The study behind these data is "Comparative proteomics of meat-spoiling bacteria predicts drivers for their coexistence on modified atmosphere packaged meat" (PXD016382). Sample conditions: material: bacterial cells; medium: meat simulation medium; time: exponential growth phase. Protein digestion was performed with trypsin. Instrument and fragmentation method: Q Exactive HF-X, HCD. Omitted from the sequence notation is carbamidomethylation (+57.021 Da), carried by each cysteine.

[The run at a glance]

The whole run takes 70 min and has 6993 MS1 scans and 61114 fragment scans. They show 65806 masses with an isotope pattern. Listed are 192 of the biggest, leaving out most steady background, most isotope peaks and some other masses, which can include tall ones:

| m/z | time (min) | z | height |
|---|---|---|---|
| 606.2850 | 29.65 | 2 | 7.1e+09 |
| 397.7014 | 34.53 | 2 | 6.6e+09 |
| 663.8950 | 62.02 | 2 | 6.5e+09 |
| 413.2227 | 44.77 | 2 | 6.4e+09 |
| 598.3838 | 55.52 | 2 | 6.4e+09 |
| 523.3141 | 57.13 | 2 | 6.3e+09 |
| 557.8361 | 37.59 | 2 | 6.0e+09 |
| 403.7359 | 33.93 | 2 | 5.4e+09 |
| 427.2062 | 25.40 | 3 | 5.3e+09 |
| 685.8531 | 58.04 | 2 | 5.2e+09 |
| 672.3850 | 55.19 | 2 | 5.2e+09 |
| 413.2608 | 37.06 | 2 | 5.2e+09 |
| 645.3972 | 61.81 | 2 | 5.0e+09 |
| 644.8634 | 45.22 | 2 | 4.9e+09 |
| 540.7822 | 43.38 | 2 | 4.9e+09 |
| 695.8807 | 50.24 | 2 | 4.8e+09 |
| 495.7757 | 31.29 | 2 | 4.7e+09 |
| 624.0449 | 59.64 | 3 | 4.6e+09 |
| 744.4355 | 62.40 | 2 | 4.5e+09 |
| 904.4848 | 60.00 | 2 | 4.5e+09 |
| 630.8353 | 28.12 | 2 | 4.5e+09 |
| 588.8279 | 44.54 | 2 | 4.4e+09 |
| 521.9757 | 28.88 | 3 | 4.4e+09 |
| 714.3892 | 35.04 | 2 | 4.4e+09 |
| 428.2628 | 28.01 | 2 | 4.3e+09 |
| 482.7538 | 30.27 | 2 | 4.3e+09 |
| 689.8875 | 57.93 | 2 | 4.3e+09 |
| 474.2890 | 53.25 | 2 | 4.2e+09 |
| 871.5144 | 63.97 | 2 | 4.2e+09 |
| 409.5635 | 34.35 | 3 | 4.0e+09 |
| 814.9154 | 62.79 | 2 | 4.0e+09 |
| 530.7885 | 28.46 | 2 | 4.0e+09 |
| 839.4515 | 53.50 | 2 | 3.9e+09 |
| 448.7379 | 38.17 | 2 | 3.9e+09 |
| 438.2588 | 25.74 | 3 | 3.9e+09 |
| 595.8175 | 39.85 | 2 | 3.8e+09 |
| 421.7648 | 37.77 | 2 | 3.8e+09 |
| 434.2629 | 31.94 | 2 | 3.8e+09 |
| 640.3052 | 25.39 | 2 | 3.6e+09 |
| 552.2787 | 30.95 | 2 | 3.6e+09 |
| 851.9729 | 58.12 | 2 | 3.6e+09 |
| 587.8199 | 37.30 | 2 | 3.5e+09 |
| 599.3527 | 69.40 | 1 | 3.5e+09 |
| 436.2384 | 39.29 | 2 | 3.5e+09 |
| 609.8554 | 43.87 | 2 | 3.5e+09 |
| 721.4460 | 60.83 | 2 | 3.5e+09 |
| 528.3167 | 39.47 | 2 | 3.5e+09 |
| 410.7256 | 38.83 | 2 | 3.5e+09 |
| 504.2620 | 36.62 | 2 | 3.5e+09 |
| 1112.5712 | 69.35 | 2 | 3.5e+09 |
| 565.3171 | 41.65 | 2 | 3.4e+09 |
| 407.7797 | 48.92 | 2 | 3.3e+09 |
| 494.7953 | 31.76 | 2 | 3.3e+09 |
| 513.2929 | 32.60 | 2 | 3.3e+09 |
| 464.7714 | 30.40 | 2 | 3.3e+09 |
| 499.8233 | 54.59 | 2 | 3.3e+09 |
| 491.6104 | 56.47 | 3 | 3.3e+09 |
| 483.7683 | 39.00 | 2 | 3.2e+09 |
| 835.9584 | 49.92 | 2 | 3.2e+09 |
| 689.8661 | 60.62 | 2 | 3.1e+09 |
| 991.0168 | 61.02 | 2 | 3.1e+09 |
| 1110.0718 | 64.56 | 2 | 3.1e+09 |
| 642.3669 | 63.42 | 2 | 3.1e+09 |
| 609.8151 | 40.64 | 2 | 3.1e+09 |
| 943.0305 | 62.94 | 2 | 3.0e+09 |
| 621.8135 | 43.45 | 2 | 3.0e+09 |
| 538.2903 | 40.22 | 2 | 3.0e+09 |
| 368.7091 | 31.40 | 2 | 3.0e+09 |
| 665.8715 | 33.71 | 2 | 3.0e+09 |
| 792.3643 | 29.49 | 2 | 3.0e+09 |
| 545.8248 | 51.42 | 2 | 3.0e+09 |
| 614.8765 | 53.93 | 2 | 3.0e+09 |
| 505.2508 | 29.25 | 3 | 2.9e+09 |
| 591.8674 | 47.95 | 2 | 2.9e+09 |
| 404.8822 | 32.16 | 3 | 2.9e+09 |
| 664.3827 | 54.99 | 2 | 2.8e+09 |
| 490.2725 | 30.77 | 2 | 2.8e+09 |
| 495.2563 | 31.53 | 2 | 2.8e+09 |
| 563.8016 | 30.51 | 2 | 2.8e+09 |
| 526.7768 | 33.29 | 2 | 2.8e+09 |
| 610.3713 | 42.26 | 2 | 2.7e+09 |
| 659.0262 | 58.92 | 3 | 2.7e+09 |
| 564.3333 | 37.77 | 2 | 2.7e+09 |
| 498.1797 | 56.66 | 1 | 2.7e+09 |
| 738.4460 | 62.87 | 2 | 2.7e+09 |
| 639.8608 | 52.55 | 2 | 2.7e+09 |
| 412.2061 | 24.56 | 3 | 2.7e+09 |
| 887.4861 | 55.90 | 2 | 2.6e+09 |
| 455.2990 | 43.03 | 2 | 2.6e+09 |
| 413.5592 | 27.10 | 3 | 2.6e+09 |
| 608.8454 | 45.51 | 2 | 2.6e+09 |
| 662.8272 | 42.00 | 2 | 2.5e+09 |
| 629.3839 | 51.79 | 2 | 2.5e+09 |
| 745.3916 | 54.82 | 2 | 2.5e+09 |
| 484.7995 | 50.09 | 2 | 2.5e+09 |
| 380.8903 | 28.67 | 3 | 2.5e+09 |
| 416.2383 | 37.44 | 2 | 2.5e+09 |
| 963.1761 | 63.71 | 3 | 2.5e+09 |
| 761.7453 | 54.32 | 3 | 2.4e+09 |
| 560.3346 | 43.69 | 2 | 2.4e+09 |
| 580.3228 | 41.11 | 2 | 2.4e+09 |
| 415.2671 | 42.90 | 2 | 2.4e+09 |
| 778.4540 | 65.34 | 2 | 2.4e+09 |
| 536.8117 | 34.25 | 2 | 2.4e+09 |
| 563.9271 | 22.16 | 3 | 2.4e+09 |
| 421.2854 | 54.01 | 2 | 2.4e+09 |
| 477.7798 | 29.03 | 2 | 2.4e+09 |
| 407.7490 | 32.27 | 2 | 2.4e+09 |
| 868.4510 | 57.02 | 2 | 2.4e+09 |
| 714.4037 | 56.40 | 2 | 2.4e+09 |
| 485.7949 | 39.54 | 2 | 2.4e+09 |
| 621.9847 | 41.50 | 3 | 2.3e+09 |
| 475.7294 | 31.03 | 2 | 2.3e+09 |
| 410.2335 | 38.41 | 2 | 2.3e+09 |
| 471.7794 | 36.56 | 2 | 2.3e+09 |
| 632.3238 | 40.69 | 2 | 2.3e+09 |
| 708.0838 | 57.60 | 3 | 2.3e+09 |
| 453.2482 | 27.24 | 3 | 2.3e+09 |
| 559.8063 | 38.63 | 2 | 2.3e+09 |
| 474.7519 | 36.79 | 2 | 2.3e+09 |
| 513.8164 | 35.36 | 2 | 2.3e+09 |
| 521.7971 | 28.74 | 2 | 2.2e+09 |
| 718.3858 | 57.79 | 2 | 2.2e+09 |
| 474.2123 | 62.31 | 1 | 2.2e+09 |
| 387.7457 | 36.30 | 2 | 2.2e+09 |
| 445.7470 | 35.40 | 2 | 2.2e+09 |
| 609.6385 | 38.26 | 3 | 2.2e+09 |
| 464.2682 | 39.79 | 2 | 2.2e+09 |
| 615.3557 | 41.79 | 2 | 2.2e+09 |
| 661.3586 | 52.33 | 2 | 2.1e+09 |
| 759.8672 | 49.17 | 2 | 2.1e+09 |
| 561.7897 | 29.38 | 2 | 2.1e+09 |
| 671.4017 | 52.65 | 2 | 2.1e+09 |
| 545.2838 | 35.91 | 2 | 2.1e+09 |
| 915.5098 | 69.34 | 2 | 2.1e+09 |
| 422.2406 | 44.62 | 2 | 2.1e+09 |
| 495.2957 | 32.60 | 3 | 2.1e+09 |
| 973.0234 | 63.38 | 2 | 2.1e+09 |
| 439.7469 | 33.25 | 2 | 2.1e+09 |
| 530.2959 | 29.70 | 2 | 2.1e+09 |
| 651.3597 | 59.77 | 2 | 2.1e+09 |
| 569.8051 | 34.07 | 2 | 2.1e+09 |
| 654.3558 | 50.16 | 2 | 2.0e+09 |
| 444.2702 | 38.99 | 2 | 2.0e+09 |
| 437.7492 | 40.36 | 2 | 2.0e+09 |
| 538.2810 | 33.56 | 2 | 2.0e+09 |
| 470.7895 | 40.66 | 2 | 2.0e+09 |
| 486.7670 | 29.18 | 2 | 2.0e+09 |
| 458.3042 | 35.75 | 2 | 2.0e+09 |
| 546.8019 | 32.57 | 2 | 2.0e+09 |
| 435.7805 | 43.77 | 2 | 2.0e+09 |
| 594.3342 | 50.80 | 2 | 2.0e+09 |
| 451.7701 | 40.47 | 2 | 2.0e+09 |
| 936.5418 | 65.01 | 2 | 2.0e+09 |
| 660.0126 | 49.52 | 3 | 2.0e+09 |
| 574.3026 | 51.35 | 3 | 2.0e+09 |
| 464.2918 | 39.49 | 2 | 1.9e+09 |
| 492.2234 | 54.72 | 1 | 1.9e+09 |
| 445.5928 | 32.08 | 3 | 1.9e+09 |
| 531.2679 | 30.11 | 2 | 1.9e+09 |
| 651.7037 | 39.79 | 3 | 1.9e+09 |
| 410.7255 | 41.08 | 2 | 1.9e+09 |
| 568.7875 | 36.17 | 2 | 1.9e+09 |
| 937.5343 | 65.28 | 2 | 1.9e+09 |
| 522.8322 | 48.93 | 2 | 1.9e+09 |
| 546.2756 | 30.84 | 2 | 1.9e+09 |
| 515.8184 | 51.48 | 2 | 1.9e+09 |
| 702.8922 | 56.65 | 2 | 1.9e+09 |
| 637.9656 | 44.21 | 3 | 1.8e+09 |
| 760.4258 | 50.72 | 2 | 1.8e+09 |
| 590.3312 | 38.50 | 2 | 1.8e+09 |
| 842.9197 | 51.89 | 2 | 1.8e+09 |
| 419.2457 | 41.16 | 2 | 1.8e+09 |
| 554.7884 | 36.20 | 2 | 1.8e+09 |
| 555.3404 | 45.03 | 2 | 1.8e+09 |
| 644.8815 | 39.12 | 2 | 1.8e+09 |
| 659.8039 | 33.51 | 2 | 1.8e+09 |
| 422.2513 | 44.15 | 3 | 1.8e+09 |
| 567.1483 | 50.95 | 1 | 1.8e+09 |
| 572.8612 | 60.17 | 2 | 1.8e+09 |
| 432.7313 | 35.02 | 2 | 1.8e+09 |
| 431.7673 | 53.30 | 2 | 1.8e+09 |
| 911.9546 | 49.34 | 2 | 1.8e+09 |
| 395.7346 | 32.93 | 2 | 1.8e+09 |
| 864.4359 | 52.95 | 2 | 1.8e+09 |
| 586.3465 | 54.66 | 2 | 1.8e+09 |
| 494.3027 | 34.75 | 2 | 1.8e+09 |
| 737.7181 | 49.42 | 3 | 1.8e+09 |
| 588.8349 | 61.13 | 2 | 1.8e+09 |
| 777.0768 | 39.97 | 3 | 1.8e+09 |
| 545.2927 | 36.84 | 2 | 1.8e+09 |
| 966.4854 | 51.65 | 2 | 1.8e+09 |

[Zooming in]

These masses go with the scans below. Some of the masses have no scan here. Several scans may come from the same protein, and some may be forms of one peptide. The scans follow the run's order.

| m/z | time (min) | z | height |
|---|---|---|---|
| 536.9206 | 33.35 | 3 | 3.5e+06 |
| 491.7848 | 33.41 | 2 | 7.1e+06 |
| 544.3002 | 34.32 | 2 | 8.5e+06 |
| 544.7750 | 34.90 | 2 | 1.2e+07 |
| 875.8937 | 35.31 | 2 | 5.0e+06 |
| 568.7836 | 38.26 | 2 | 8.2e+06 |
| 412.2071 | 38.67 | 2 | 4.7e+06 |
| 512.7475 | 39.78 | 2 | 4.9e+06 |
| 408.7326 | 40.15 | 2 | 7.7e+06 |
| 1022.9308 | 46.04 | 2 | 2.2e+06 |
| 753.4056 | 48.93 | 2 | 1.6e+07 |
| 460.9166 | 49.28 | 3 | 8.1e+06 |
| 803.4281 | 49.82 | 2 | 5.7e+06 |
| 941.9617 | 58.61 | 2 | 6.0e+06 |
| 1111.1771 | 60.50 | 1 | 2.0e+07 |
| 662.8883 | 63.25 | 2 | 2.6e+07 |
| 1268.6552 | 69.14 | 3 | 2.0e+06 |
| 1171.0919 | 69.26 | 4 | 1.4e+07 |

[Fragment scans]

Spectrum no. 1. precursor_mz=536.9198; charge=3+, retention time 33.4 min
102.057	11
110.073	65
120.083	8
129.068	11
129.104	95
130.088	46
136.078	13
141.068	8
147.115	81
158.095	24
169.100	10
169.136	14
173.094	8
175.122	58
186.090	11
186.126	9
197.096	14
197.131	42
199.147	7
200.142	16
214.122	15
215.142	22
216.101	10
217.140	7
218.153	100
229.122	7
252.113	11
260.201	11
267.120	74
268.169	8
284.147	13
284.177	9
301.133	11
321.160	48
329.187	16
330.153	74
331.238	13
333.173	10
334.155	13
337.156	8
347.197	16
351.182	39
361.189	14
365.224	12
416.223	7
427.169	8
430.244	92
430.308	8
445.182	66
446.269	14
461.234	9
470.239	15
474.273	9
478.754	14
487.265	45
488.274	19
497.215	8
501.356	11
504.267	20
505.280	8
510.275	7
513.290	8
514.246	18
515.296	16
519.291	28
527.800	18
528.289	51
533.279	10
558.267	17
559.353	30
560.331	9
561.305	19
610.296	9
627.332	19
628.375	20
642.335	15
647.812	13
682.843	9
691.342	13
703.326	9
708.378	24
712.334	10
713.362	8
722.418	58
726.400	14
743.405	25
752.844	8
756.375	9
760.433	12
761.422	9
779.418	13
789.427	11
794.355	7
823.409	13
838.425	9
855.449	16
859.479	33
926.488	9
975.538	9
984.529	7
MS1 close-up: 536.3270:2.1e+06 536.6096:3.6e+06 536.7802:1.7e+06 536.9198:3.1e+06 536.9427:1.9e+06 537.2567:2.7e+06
Proposed peptide: NAENDGGKDFSIADR (prob. 0.90)
Source protein: Sugar ABC transporter substrate-binding protein (MX635_02780, A0A4R9CL12)
Fragment annotation: 175.122 y1 | 361.189 y3 | 474.273 y4 | 561.305 y5 | 708.378 y6 | 823.409 y7 | 533.279 y10++ | 647.812 y12++ | 712.334 y13++ | 186.090 b2 | 691.342 y6-NH3 | 703.326 y13-H2O++ | 158.095 a2 | 102.057 immonium E | 120.083 immonium F

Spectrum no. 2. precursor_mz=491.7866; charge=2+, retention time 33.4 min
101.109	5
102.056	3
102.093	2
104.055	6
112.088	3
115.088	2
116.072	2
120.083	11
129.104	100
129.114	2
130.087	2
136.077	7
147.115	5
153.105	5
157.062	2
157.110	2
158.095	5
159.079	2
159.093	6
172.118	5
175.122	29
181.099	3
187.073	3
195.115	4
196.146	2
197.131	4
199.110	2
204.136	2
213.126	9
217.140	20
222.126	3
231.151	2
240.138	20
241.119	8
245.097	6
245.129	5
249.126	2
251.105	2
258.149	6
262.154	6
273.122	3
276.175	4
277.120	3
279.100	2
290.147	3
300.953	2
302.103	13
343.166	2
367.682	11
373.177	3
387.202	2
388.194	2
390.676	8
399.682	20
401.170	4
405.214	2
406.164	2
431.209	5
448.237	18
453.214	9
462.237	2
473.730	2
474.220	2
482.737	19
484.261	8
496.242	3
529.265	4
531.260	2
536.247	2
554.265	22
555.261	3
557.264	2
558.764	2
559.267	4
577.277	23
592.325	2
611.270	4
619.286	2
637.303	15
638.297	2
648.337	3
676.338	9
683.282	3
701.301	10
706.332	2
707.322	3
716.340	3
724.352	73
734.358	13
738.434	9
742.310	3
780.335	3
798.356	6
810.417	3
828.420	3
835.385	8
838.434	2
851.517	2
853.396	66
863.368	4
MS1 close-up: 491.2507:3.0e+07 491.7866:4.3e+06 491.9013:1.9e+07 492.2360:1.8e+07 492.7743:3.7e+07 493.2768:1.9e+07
Proposed peptide: MINVQHLK (prob. 0.85) or anything else (prob. 0.15)
Source protein: Amino acid ABC transporter ATP-binding protein (glnQ, A0A2R7ZZJ8)
Fragment annotation: 147.115 y1 | 738.434 y6 | 851.517 y7 | 245.129 b2 | 130.087 y1-NH3 | 706.332 b6-NH3 | 217.140 a2 | 104.055 immonium M

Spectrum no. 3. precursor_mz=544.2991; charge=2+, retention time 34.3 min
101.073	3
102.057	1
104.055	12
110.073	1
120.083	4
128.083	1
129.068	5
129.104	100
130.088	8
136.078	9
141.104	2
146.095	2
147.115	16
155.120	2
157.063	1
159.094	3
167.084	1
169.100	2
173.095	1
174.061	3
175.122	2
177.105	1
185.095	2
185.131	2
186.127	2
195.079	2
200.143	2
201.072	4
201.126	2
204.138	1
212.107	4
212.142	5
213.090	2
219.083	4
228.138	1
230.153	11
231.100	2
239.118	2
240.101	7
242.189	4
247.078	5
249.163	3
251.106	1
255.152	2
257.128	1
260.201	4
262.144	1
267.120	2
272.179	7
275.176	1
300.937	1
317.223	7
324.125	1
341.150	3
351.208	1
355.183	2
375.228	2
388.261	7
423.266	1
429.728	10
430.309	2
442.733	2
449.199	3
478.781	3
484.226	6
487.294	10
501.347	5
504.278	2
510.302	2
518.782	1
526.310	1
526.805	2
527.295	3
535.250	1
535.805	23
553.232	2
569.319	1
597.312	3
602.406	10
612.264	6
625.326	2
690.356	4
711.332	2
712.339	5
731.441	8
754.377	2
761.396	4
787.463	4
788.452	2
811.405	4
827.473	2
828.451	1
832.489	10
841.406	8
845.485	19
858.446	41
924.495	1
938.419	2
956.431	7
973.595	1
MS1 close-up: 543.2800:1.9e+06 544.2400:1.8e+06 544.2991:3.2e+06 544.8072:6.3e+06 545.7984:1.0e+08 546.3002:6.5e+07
Proposed peptide: TKPAWELDK (prob. 0.90)
Source protein: Sugar ABC transporter substrate-binding protein (MX635_02780, A0A4R9CL12)
Fragment annotation: 147.115 y1 | 262.144 y2 | 375.228 y3 | 504.278 y4 | 690.356 y5 | 761.396 y6 | 858.446 y7 | 429.728 y7++ | 230.153 b2 | 129.104 y1-H2O | 130.088 y1-NH3 | 212.142 b2-H2O | 355.183 int(PAW) | 484.226 int(PAWE) | 597.312 int(PAWEL) | 712.339 int(PAWELD) | 102.057 immonium E | 159.094 immonium W
Likely also present: MDSEDSYLK, 2+, precursor 544.24. Ions: 247.078 b2 | 260.201 y2 | 423.266 y3 | 510.302 y4 | 625.326 y5 | 754.377 y6 | 841.406 y7 | 956.431 y8

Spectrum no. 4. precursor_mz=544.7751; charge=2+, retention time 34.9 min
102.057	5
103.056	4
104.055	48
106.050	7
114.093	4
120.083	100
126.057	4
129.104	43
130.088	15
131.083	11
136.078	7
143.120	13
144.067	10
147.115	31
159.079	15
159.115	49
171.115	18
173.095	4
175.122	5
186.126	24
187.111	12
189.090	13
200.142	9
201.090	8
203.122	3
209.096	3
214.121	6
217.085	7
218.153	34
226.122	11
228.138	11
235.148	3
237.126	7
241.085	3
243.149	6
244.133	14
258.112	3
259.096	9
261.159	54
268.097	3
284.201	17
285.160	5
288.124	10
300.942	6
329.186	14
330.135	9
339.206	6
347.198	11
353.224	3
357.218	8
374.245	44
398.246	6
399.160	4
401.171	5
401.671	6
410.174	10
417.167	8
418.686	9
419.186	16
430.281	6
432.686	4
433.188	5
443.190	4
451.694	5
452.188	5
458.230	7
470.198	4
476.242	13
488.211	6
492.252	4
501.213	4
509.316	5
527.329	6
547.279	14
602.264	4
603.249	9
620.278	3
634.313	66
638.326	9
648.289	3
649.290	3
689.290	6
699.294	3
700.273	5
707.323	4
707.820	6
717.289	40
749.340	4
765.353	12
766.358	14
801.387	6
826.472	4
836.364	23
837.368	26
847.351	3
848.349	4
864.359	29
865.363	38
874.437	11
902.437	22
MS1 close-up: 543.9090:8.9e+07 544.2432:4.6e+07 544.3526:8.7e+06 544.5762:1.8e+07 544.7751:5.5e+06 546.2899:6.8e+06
Proposed peptide: SVTYDQTFK (prob. 0.98)
Source protein: Sugar ABC transporter substrate-binding protein (MX635_02780, A0A4R9CL12)
Fragment annotation: 147.115 y1 | 638.326 y5 | 801.387 y6 | 902.437 y7 | 187.111 b2 | 129.104 y1-H2O | 130.088 y1-NH3 | 492.252 y8-H2O++ | 159.115 a2 | 120.083 immonium F | 136.078 immonium Y
Likely also present: DTDRDNFMSAEEAK, 3+, precursor 543.57. Ions: 217.085 b2 | 218.153 y2 | 347.198 y3 | 476.242 y4 | 547.279 y5 | 603.249 b5 | 634.313 y6 | 717.289 b6 | 765.353 y7 | 864.359 b7

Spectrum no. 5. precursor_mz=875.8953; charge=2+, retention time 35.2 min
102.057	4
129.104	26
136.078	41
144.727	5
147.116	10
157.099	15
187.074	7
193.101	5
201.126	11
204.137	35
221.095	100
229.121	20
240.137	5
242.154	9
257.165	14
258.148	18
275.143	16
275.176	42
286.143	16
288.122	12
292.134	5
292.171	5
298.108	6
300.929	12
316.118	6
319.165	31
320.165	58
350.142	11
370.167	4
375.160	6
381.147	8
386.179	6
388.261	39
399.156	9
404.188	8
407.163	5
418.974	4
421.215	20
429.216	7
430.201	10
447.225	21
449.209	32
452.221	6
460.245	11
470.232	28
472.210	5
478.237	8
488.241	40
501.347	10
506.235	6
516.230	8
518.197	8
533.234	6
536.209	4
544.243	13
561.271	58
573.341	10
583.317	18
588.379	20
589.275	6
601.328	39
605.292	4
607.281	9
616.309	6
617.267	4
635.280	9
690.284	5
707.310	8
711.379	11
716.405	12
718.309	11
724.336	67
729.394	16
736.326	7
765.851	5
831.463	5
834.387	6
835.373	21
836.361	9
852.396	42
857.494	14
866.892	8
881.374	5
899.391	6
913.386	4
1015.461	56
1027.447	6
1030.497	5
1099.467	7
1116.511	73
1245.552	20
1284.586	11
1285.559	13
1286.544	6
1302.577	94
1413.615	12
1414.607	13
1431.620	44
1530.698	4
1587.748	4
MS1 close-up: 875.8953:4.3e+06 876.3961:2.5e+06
Proposed peptide: YGVEGETYQYNQDGK (prob. 0.99)
Source protein: Sugar ABC transporter substrate-binding protein (MX635_02780, A0A4R9CL12)
Fragment annotation: 147.116 y1 | 204.137 y2 | 319.165 y3 | 447.225 y4 | 561.271 y5 | 724.336 y6 | 852.396 y7 | 1015.461 y8 | 1116.511 y9 | 1245.552 y10 | 1302.577 y11 | 1431.620 y12 | 1530.698 y13 | 765.851 y13++ | 221.095 b2 | 320.165 b3 | 449.209 b4 | 506.235 b5 | 635.280 b6 | 736.326 b7 | 899.391 b8 | 1027.447 b9 | 129.104 y1-H2O | 429.216 y4-H2O | 430.201 y4-NH3 | 544.243 y5-NH3 | 707.310 y6-NH3 | 834.387 y7-H2O | 835.373 y7-NH3 | 1285.559 y11-NH3 | 1413.615 y12-H2O | 617.267 b6-H2O | 718.309 b7-H2O | 881.374 b8-H2O | 1286.544 b11-H2O | 1414.607 b12-H2O | 193.101 a2 | 292.171 a3 | 421.215 a4 | 478.237 a5 | 607.281 a6 | 866.892 parent-H2O++ | 157.099 int(GV) | 187.074 int(EG) | 201.126 int(VE-CO) | 229.121 int(VE) | 286.143 int(GVE) | 288.122 int(GET) | 292.134 int(YQ) | 298.108 int(EGE-H2O) | 316.118 int(EGE) | 102.057 immonium E | 136.078 immonium Y

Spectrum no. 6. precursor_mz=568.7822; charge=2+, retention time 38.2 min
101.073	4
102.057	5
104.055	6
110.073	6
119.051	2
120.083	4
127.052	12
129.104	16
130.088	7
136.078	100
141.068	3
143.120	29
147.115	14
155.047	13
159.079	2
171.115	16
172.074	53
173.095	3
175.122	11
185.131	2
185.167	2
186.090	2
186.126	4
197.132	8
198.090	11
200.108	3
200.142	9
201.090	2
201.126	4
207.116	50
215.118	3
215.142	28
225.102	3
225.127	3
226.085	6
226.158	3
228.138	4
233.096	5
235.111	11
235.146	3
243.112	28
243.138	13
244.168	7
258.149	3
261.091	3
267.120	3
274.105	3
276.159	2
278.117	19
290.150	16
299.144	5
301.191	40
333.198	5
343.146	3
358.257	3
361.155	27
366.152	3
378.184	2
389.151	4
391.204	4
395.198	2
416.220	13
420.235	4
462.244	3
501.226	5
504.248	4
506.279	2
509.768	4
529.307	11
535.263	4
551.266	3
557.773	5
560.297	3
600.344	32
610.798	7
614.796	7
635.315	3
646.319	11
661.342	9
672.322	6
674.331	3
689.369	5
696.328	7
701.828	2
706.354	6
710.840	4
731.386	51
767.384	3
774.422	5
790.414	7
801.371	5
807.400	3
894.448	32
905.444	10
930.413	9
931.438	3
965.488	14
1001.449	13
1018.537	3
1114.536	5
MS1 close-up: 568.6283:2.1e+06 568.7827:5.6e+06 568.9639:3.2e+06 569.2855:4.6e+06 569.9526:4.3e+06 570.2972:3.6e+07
Proposed peptide: GNAYMAIDGPK (prob. 0.99)
Source protein: Sugar ABC transporter substrate-binding protein (MX635_02780, A0A4R9CL12)
Fragment annotation: 147.115 y1 | 244.168 y2 | 301.191 y3 | 416.220 y4 | 529.307 y5 | 600.344 y6 | 731.386 y7 | 894.448 y8 | 965.488 y9 | 172.074 b2 | 243.112 b3 | 129.104 y1-H2O | 130.088 y1-NH3 | 226.158 y2-H2O | 155.047 b2-NH3 | 225.102 b3-H2O | 226.085 b3-NH3 | 389.151 b4-NH3 | 215.118 a3 | 185.131 int(AI) | 186.090 int(NA) | 207.116 int(AY-CO) | 235.111 int(AY) | 366.152 int(AYM) | 104.055 immonium M | 136.078 immonium Y
Likely also present: AVLEASDIDTGKVDDR, 3+, precursor 568.63. Ions: 171.115 b2 | 175.122 y1 | 290.150 y2 | 504.248 y4 | 689.369 y6 | 790.414 y7 | 905.444 y8 | 1018.537 y9

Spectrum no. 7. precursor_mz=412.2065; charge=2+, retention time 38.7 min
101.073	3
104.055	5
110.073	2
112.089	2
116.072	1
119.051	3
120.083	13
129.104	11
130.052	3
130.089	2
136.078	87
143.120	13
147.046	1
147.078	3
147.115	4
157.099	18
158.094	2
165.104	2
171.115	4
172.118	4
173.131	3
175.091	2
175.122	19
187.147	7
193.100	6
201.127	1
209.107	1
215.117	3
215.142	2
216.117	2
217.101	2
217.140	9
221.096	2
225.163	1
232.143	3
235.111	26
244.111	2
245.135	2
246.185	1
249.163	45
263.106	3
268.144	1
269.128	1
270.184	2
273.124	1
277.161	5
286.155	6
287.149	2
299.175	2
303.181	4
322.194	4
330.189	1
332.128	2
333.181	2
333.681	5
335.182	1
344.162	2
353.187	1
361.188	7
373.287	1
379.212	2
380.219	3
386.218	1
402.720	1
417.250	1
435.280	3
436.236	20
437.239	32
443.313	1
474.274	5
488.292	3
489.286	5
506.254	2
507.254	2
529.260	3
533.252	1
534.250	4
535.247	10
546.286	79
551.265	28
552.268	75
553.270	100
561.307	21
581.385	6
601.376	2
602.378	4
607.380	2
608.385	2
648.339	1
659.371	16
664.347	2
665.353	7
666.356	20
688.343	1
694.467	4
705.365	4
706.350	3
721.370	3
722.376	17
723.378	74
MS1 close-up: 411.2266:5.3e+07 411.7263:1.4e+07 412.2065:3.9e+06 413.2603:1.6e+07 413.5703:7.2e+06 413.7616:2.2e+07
Against scan 1, the neutral mass is about 785.34 Da lighter. Shared peaks include scan 1's y1, y3, y4 and y5.
Proposed peptide: DFSIADR (prob. 0.90)
Source protein: Sugar ABC transporter substrate-binding protein (MX635_02780, A0A4R9CL12)
Fragment annotation: 175.122 y1 | 361.188 y3 | 474.274 y4 | 561.307 y5 | 263.106 b2 | 158.094 y1-NH3 | 273.124 y2-NH3 | 344.162 y3-NH3 | 332.128 b3-H2O | 235.111 a2 | 112.089 immonium R-NH3 | 120.083 immonium F

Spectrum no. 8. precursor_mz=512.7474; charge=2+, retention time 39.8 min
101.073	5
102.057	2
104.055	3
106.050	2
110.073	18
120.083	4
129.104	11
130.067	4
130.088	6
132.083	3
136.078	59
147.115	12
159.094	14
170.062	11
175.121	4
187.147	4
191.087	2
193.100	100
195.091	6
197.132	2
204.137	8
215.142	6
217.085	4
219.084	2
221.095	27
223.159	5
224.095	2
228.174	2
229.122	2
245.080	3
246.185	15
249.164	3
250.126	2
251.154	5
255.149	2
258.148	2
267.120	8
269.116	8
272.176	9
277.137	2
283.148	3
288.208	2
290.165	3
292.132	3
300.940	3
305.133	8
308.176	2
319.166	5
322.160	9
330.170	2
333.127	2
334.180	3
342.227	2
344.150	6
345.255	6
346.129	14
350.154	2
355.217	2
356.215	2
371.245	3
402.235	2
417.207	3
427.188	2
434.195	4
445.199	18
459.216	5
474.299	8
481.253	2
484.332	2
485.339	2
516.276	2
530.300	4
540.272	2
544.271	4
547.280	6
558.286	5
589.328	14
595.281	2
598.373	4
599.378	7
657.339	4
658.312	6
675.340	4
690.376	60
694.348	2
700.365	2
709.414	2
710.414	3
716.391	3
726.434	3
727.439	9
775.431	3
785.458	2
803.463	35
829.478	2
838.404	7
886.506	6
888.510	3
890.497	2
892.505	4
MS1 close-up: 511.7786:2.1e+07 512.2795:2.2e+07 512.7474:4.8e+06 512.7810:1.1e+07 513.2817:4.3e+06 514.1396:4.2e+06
Proposed peptide: WYQLDDGK (prob. 0.99)
Source protein: Sugar ABC transporter substrate-binding protein (MX635_02780, A0A4R9CL12)
Fragment annotation: 147.115 y1 | 204.137 y2 | 319.166 y3 | 434.195 y4 | 547.280 y5 | 675.340 y6 | 838.404 y7 | 350.154 b2 | 129.104 y1-H2O | 130.088 y1-NH3 | 658.312 y6-NH3 | 322.160 a2 | 101.073 immonium Q | 136.078 immonium Y | 159.094 immonium W
Likely also present: GYITDEVVK, 2+, precursor 512.28. Ions: 221.095 b2 | 246.185 y2 | 334.180 b3 | 345.255 y3 | 474.299 y4 | 589.328 y5 | 690.376 y6 | 803.463 y7

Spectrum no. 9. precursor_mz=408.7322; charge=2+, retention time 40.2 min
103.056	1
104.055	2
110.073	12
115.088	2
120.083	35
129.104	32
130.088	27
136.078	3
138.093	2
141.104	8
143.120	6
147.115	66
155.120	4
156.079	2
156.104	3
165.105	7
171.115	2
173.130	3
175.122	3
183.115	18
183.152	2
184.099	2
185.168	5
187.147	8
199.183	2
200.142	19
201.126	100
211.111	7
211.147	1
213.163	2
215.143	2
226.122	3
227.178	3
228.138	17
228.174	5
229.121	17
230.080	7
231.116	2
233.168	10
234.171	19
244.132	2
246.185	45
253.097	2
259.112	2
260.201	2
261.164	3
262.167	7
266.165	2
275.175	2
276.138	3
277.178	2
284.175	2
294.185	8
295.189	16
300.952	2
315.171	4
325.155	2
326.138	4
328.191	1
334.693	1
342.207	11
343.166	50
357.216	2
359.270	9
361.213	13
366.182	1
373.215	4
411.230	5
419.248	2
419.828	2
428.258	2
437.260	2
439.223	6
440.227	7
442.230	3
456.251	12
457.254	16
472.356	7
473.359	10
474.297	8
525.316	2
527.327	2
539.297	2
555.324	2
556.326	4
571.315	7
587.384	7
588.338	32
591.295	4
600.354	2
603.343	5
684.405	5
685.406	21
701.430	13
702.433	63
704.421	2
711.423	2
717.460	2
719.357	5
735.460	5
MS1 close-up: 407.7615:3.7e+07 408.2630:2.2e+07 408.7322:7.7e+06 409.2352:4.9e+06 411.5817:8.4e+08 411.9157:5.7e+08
Proposed peptide: DLNIDVK (prob. 0.98)
Source protein: Sugar ABC transporter substrate-binding protein (MX635_02780, A0A4R9CL12)
Fragment annotation: 147.115 y1 | 246.185 y2 | 361.213 y3 | 474.297 y4 | 588.338 y5 | 701.430 y6 | 229.121 b2 | 343.166 b3 | 456.251 b4 | 129.104 y1-H2O | 130.088 y1-NH3 | 228.174 y2-H2O | 571.315 y5-NH3 | 684.405 y6-NH3 | 211.111 b2-H2O | 325.155 b3-H2O | 326.138 b3-NH3 | 439.223 b4-NH3 | 201.126 a2 | 315.171 a3 | 428.258 a4 | 200.142 int(LN-CO) | 228.138 int(LN) | 328.191 int(IDV)

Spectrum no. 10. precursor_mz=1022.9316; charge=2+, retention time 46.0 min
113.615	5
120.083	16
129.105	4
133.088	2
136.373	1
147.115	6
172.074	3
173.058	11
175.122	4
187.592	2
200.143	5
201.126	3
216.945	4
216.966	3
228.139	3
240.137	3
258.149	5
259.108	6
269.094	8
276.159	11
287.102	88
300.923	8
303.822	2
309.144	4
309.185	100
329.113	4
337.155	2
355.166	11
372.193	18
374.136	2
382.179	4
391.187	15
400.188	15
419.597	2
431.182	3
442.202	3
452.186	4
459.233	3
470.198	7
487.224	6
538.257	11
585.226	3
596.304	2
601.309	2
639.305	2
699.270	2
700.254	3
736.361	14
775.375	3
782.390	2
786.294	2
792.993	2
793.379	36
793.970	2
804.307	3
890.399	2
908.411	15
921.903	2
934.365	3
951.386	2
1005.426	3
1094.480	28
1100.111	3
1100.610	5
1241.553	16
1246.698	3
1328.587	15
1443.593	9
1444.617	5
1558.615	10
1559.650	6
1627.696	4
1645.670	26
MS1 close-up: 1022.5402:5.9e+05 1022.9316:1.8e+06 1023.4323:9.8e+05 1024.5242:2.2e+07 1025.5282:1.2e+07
Proposed peptide: DGNISDDSFADDGPTFDEK (prob. 0.99)
Source protein: Sugar ABC transporter substrate-binding protein (MX635_02780, A0A4R9CL12)
Fragment annotation: 147.115 y1 | 276.159 y2 | 391.187 y3 | 538.257 y4 | 639.305 y5 | 736.361 y6 | 793.379 y7 | 908.411 y8 | 1094.480 y10 | 1241.553 y11 | 1328.587 y12 | 1443.593 y13 | 1645.670 y15 | 173.058 b2 | 287.102 b3 | 400.188 b4 | 487.224 b5 | 804.307 b8 | 951.386 b9 | 129.105 y1-H2O | 258.149 y2-H2O | 775.375 y7-H2O | 890.399 y8-H2O | 1005.426 y9-H2O | 269.094 b3-H2O | 382.179 b4-H2O | 470.198 b5-NH3 | 585.226 b6-NH3 | 699.270 b7-H2O | 700.254 b7-NH3 | 786.294 b8-H2O | 934.365 b9-NH3 | 259.108 a3 | 372.193 a4 | 172.074 int(GN) | 200.143 int(NI-CO) | 201.126 int(IS) | 228.139 int(NI) | 431.182 int(ISDD) | 120.083 immonium F

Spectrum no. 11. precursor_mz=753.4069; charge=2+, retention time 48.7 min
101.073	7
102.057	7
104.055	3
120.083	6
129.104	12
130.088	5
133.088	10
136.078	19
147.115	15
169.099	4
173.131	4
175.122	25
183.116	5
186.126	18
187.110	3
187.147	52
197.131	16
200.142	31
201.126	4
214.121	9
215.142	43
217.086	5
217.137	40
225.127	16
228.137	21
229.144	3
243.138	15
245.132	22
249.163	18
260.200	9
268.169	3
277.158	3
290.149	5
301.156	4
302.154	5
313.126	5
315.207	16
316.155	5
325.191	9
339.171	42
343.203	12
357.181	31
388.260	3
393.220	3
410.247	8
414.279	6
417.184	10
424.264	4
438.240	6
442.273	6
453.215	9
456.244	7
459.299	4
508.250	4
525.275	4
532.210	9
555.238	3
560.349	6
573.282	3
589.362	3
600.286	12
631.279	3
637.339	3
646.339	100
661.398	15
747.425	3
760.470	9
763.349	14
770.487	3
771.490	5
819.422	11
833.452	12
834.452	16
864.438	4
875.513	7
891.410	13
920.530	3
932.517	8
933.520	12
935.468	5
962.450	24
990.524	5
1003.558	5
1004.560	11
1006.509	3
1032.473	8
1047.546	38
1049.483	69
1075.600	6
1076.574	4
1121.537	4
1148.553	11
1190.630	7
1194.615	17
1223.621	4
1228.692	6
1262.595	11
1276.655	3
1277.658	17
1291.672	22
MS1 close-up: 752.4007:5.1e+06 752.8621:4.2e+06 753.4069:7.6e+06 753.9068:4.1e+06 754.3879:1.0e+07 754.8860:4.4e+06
Proposed peptide: TIPFGDDVTTAQIK (prob. 0.99)
Source protein: Sugar ABC transporter substrate-binding protein (MX635_02780, A0A4R9CL12)
Fragment annotation: 147.115 y1 | 260.200 y2 | 388.260 y3 | 459.299 y4 | 560.349 y5 | 661.398 y6 | 760.470 y7 | 990.524 y9 | 1047.546 y10 | 1194.615 y11 | 1291.672 y12 | 646.339 y12++ | 215.142 b2 | 129.104 y1-H2O | 130.088 y1-NH3 | 442.273 y4-NH3 | 637.339 y12-H2O++ | 197.131 b2-H2O | 187.147 a2 | 301.156 int(TAQ) | 302.154 int(PFG) | 316.155 int(DVT) | 417.184 int(PFGD) | 532.210 int(PFGDD) | 631.279 int(PFGDDV) | 101.073 immonium Q | 120.083 immonium F
Likely also present: ELNVSAQYFYDR, 2+, precursor 752.87. Ions: 175.122 y1 | 243.138 b2 | 290.149 y2 | 357.181 b3 | 453.215 y3 | 600.286 y4 | 763.349 y5 | 891.410 y6 | 962.450 y7 | 1049.483 y8 | 1148.553 y9 | 1262.595 y10

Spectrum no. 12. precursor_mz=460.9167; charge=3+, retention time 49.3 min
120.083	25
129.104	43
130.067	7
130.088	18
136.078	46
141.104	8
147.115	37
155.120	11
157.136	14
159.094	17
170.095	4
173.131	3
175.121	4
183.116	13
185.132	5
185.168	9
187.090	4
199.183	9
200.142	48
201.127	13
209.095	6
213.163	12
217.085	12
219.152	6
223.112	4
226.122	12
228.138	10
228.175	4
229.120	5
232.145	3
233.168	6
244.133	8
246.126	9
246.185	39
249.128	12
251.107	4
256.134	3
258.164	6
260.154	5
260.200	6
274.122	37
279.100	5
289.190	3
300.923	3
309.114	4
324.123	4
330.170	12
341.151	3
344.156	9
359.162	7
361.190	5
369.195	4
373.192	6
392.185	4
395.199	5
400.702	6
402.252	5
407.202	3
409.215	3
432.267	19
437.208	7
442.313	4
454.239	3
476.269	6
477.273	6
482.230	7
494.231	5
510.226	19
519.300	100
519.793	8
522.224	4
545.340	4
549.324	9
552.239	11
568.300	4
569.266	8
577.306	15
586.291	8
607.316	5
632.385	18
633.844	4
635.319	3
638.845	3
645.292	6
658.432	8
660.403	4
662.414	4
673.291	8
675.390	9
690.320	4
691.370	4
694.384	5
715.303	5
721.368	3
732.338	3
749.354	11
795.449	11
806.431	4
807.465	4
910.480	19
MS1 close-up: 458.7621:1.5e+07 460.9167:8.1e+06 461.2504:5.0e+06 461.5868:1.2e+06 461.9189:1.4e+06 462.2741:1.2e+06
Proposed peptide: NLDKDYLSWVK (prob. 0.99)
Source protein: Sugar ABC transporter substrate-binding protein (MX635_02780, A0A4R9CL12)
Fragment annotation: 147.115 y1 | 246.185 y2 | 432.267 y3 | 519.300 y4 | 260.154 y4++ | 632.385 y5 | 795.449 y6 | 910.480 y7 | 519.793 y8++ | 577.306 y9++ | 633.844 y10++ | 228.138 b2 | 586.291 b5 | 749.354 b6 | 129.104 y1-H2O | 130.088 y1-NH3 | 228.175 y2-H2O | 568.300 y9-H2O++ | 454.239 b4-NH3 | 569.266 b5-NH3 | 200.142 a2 | 173.131 int(LS-CO) | 183.116 int(LS-H2O) | 201.127 int(LS) | 229.120 int(LD) | 244.133 int(DK) | 246.126 int(SW-CO) | 251.107 int(DY-CO) | 274.122 int(SW) | 279.100 int(DY) | 359.162 int(DKD) | 373.192 int(SWV) | 392.185 int(DYL) | 522.224 int(DKDY) | 136.078 immonium Y | 159.094 immonium W

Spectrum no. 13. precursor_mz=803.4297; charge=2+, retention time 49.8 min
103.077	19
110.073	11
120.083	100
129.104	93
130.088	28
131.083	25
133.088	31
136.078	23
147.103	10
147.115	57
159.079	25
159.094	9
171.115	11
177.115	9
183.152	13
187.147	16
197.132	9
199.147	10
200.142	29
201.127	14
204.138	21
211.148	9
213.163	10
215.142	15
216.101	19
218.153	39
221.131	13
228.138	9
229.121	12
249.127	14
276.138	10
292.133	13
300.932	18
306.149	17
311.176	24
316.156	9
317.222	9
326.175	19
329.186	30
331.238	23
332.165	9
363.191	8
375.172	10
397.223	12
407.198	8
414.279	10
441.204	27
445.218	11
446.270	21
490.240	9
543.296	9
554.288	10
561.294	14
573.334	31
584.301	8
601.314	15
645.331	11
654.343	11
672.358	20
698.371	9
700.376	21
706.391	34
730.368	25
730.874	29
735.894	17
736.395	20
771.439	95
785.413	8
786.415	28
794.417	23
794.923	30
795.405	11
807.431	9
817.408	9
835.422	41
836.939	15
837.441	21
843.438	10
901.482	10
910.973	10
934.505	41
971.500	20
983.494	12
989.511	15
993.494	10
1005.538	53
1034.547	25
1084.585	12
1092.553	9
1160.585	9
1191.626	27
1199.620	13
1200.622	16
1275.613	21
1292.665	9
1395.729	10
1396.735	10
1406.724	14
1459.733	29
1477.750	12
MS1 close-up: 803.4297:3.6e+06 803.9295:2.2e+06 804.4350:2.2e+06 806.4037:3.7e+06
Proposed peptide: KANTWAYPLDDLAK (prob. 0.99)
Source protein: Sugar ABC transporter substrate-binding protein (MX635_02780, A0A4R9CL12)
Fragment annotation: 147.115 y1 | 218.153 y2 | 331.238 y3 | 446.270 y4 | 561.294 y5 | 771.439 y7 | 934.505 y8 | 1005.538 y9 | 1191.626 y10 | 1292.665 y11 | 1406.724 y12 | 1477.750 y13 | 200.142 b2 | 601.314 b5 | 672.358 b6 | 835.422 b7 | 1160.585 b10 | 1275.613 b11 | 1459.733 b13 | 730.368 b13++ | 129.104 y1-H2O | 130.088 y1-NH3 | 201.127 y2-NH3 | 730.874 y13-NH3++ | 397.223 b4-H2O | 584.301 b5-NH3 | 654.343 b6-H2O | 817.408 b7-H2O | 807.431 a7 | 794.417 parent-H2O++ | 794.923 parent-NH3++ | 326.175 int(PLD) | 332.165 int(AYP) | 441.204 int(PLDD) | 554.288 int(PLDDL) | 136.078 immonium Y | 159.094 immonium W

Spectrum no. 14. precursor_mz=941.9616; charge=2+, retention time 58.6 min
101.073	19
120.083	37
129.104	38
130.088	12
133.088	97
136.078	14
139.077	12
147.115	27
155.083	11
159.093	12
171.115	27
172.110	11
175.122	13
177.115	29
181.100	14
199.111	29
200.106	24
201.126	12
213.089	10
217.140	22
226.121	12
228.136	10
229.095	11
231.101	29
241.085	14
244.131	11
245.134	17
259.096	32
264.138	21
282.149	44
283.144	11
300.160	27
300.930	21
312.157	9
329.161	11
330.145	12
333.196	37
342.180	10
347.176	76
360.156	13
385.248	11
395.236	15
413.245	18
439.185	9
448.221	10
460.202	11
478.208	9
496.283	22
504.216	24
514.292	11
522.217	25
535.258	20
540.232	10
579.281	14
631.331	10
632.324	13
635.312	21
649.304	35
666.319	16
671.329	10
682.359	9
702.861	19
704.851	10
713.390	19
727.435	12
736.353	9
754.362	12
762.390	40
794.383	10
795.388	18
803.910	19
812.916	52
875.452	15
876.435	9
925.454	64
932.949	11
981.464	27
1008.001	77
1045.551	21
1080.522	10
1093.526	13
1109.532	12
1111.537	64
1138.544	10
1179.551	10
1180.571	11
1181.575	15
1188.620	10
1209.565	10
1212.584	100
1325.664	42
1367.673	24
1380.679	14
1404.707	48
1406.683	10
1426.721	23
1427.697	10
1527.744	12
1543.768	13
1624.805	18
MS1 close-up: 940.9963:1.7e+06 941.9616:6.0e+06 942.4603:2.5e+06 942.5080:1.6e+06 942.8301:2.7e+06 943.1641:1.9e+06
Proposed peptide: EEPTTLTWYLNSDWK (prob. 0.99)
Source protein: Sugar ABC transporter substrate-binding protein (MX635_02780, A0A4R9CL12)
Fragment annotation: 147.115 y1 | 333.196 y2 | 448.221 y3 | 535.258 y4 | 649.304 y5 | 762.390 y6 | 925.454 y7 | 1111.537 y8 | 1212.584 y9 | 1325.664 y10 | 1426.721 y11 | 812.916 y13++ | 259.096 b2 | 671.329 b6 | 129.104 y1-H2O | 130.088 y1-NH3 | 1093.526 y8-H2O | 704.851 y11-H2O++ | 803.910 y13-H2O++ | 241.085 b2-H2O | 439.185 b4-H2O | 540.232 b5-H2O | 231.101 a2 | 932.949 parent-H2O++ | 282.149 int(PTT-H2O) | 300.160 int(PTT) | 413.245 int(PTTL) | 514.292 int(PTTLT) | 136.078 immonium Y | 159.093 immonium W

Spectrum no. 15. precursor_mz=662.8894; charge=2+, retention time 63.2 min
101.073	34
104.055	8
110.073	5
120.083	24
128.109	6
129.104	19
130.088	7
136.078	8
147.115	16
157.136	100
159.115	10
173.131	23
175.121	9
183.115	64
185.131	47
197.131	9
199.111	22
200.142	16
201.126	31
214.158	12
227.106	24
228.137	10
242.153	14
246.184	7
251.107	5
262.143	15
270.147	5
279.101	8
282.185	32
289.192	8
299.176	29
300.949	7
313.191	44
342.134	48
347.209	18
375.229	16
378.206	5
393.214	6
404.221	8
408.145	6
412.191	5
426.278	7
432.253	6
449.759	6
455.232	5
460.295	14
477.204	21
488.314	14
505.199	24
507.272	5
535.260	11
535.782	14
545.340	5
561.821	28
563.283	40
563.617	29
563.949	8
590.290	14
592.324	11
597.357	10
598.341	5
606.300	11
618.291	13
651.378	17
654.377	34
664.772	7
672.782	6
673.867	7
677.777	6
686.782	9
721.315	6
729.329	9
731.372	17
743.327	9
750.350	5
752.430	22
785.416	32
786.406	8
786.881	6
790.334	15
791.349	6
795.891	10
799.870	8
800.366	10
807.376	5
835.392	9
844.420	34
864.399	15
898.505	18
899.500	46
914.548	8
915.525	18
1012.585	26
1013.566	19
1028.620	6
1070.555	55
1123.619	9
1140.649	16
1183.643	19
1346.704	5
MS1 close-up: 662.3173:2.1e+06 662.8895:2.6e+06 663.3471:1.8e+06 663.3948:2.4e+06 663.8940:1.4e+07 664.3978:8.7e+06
Proposed peptide: AIQLFTYLLDK (prob. 0.99)
Source protein: Sugar ABC transporter substrate-binding protein (MX635_02780, A0A4R9CL12)
Fragment annotation: 147.115 y1 | 262.143 y2 | 375.229 y3 | 488.314 y4 | 651.378 y5 | 752.430 y6 | 899.500 y7 | 1012.585 y8 | 1140.649 y9 | 185.131 b2 | 313.191 b3 | 426.278 b4 | 129.104 y1-H2O | 130.088 y1-NH3 | 1123.619 y9-NH3 | 561.821 y9-H2O++ | 157.136 a2 | 654.377 parent-NH3++ | 378.206 int(TYL) | 412.191 int(FTY) | 101.073 immonium Q | 120.083 immonium F | 136.078 immonium Y

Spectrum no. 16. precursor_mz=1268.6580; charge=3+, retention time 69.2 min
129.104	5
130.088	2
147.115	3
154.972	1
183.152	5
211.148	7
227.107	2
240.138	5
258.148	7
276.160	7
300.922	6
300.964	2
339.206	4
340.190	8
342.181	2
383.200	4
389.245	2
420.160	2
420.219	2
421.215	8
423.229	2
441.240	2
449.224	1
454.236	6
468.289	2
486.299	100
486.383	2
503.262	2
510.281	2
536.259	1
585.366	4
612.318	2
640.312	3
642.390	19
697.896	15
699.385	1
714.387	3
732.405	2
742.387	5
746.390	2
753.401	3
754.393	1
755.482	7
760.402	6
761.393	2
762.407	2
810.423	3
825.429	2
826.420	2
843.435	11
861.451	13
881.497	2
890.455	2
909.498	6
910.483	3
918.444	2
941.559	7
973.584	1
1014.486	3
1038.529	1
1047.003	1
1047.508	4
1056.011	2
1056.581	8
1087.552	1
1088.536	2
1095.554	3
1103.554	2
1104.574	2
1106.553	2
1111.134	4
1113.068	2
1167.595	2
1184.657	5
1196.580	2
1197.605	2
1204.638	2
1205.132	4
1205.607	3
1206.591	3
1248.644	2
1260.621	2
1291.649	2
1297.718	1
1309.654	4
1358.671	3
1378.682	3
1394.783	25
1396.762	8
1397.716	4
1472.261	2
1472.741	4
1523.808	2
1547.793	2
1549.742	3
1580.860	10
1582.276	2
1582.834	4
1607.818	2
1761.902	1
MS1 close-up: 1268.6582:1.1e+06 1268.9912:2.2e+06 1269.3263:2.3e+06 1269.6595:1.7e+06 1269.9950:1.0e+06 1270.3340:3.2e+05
Proposed peptide: EKYPELTPFGFSPLGDSTGSLGEPLQDWLGVPLEK (prob. 0.99)
Source protein: a variant or close relative of Sugar ABC transporter substrate-binding protein (MX635_02780, A0A4R9CL12)
Fragment annotation: 147.115 y1 | 276.160 y2 | 389.245 y3 | 486.299 y4 | 585.366 y5 | 642.390 y6 | 755.482 y7 | 941.559 y8 | 1056.581 y9 | 1184.657 y10 | 1297.718 y11 | 1394.783 y12 | 697.896 y12++ | 1523.808 y13 | 762.407 y13++ | 1580.860 y14 | 1204.638 y23++ | 1472.261 y28++ | 258.148 b2 | 421.215 b3 | 760.402 b6 | 861.451 b7 | 1309.654 b11 | 1056.011 b20++ | 1205.607 b23++ | 129.104 y1-H2O | 130.088 y1-NH3 | 468.289 y4-H2O | 753.401 y13-H2O++ | 910.483 y17-H2O++ | 240.138 b2-H2O | 742.387 b6-H2O | 843.435 b7-H2O | 1087.552 b9-H2O | 1088.536 b9-NH3 | 1291.649 b11-H2O | 1378.682 b12-H2O | 1047.003 b20-H2O++ | 1047.508 b20-NH3++ | 1103.554 b21-H2O++ | 1196.580 b23-H2O++ | 732.405 a6 | 183.152 int(PL-CO) | 211.148 int(PL) | 227.107 int(PE) | 339.206 int(PLQ) | 340.190 int(PEL) | 383.200 int(PLGD) | 441.240 int(PELT) | 449.224 int(PFGF) | 454.236 int(PLQD) | 536.259 int(PFGFS) | 640.312 int(PLQDW) | 1205.132 y23++ isotope

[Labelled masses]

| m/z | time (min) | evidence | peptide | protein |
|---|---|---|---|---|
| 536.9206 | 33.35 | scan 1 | NAENDGGKDFSIADR | Sugar ABC transporter substrate-binding protein (A0A4R9CL12) |
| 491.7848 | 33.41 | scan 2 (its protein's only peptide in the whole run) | MINVQHLK | glnQ (rests on one peptide) |
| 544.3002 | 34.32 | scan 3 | TKPAWELDK | Sugar ABC transporter substrate-binding protein (A0A4R9CL12) |
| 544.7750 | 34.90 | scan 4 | SVTYDQTFK | Sugar ABC transporter substrate-binding protein (A0A4R9CL12) |
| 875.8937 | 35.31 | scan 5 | YGVEGETYQYNQDGK | Sugar ABC transporter substrate-binding protein (A0A4R9CL12) |
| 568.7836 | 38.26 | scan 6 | GNAYMAIDGPK | Sugar ABC transporter substrate-binding protein (A0A4R9CL12) |
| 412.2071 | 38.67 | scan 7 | DFSIADR | Sugar ABC transporter substrate-binding protein (A0A4R9CL12) |
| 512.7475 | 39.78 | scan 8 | WYQLDDGK | Sugar ABC transporter substrate-binding protein (A0A4R9CL12) |
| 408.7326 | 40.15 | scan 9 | DLNIDVK | Sugar ABC transporter substrate-binding protein (A0A4R9CL12) |
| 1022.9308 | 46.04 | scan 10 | DGNISDDSFADDGPTFDEK | Sugar ABC transporter substrate-binding protein (A0A4R9CL12) |
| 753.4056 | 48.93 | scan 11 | TIPFGDDVTTAQIK | Sugar ABC transporter substrate-binding protein (A0A4R9CL12) |
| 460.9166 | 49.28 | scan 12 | NLDKDYLSWVK | Sugar ABC transporter substrate-binding protein (A0A4R9CL12) |
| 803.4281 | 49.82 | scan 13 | KANTWAYPLDDLAK | Sugar ABC transporter substrate-binding protein (A0A4R9CL12) |
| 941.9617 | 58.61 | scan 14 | EEPTTLTWYLNSDWK | Sugar ABC transporter substrate-binding protein (A0A4R9CL12) |
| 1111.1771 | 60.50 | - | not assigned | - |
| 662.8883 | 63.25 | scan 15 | AIQLFTYLLDK | Sugar ABC transporter substrate-binding protein (A0A4R9CL12) |
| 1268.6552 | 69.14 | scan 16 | EKYPELTPFGFSPLGDSTGSLGEPLQDWLGVPLEK | a variant or close relative of Sugar ABC transporter substrate-binding protein (A0A4R9CL12) |
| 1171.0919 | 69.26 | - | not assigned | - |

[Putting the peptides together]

- Scans 1, 3, 4, 5, 6, 7, 8, 9, 10, 11, 12, 13, 14, 15 and 16: 15 peptides of Sugar ABC transporter substrate-binding protein (MX635_02780, A0A4R9CL12) or of its close relatives.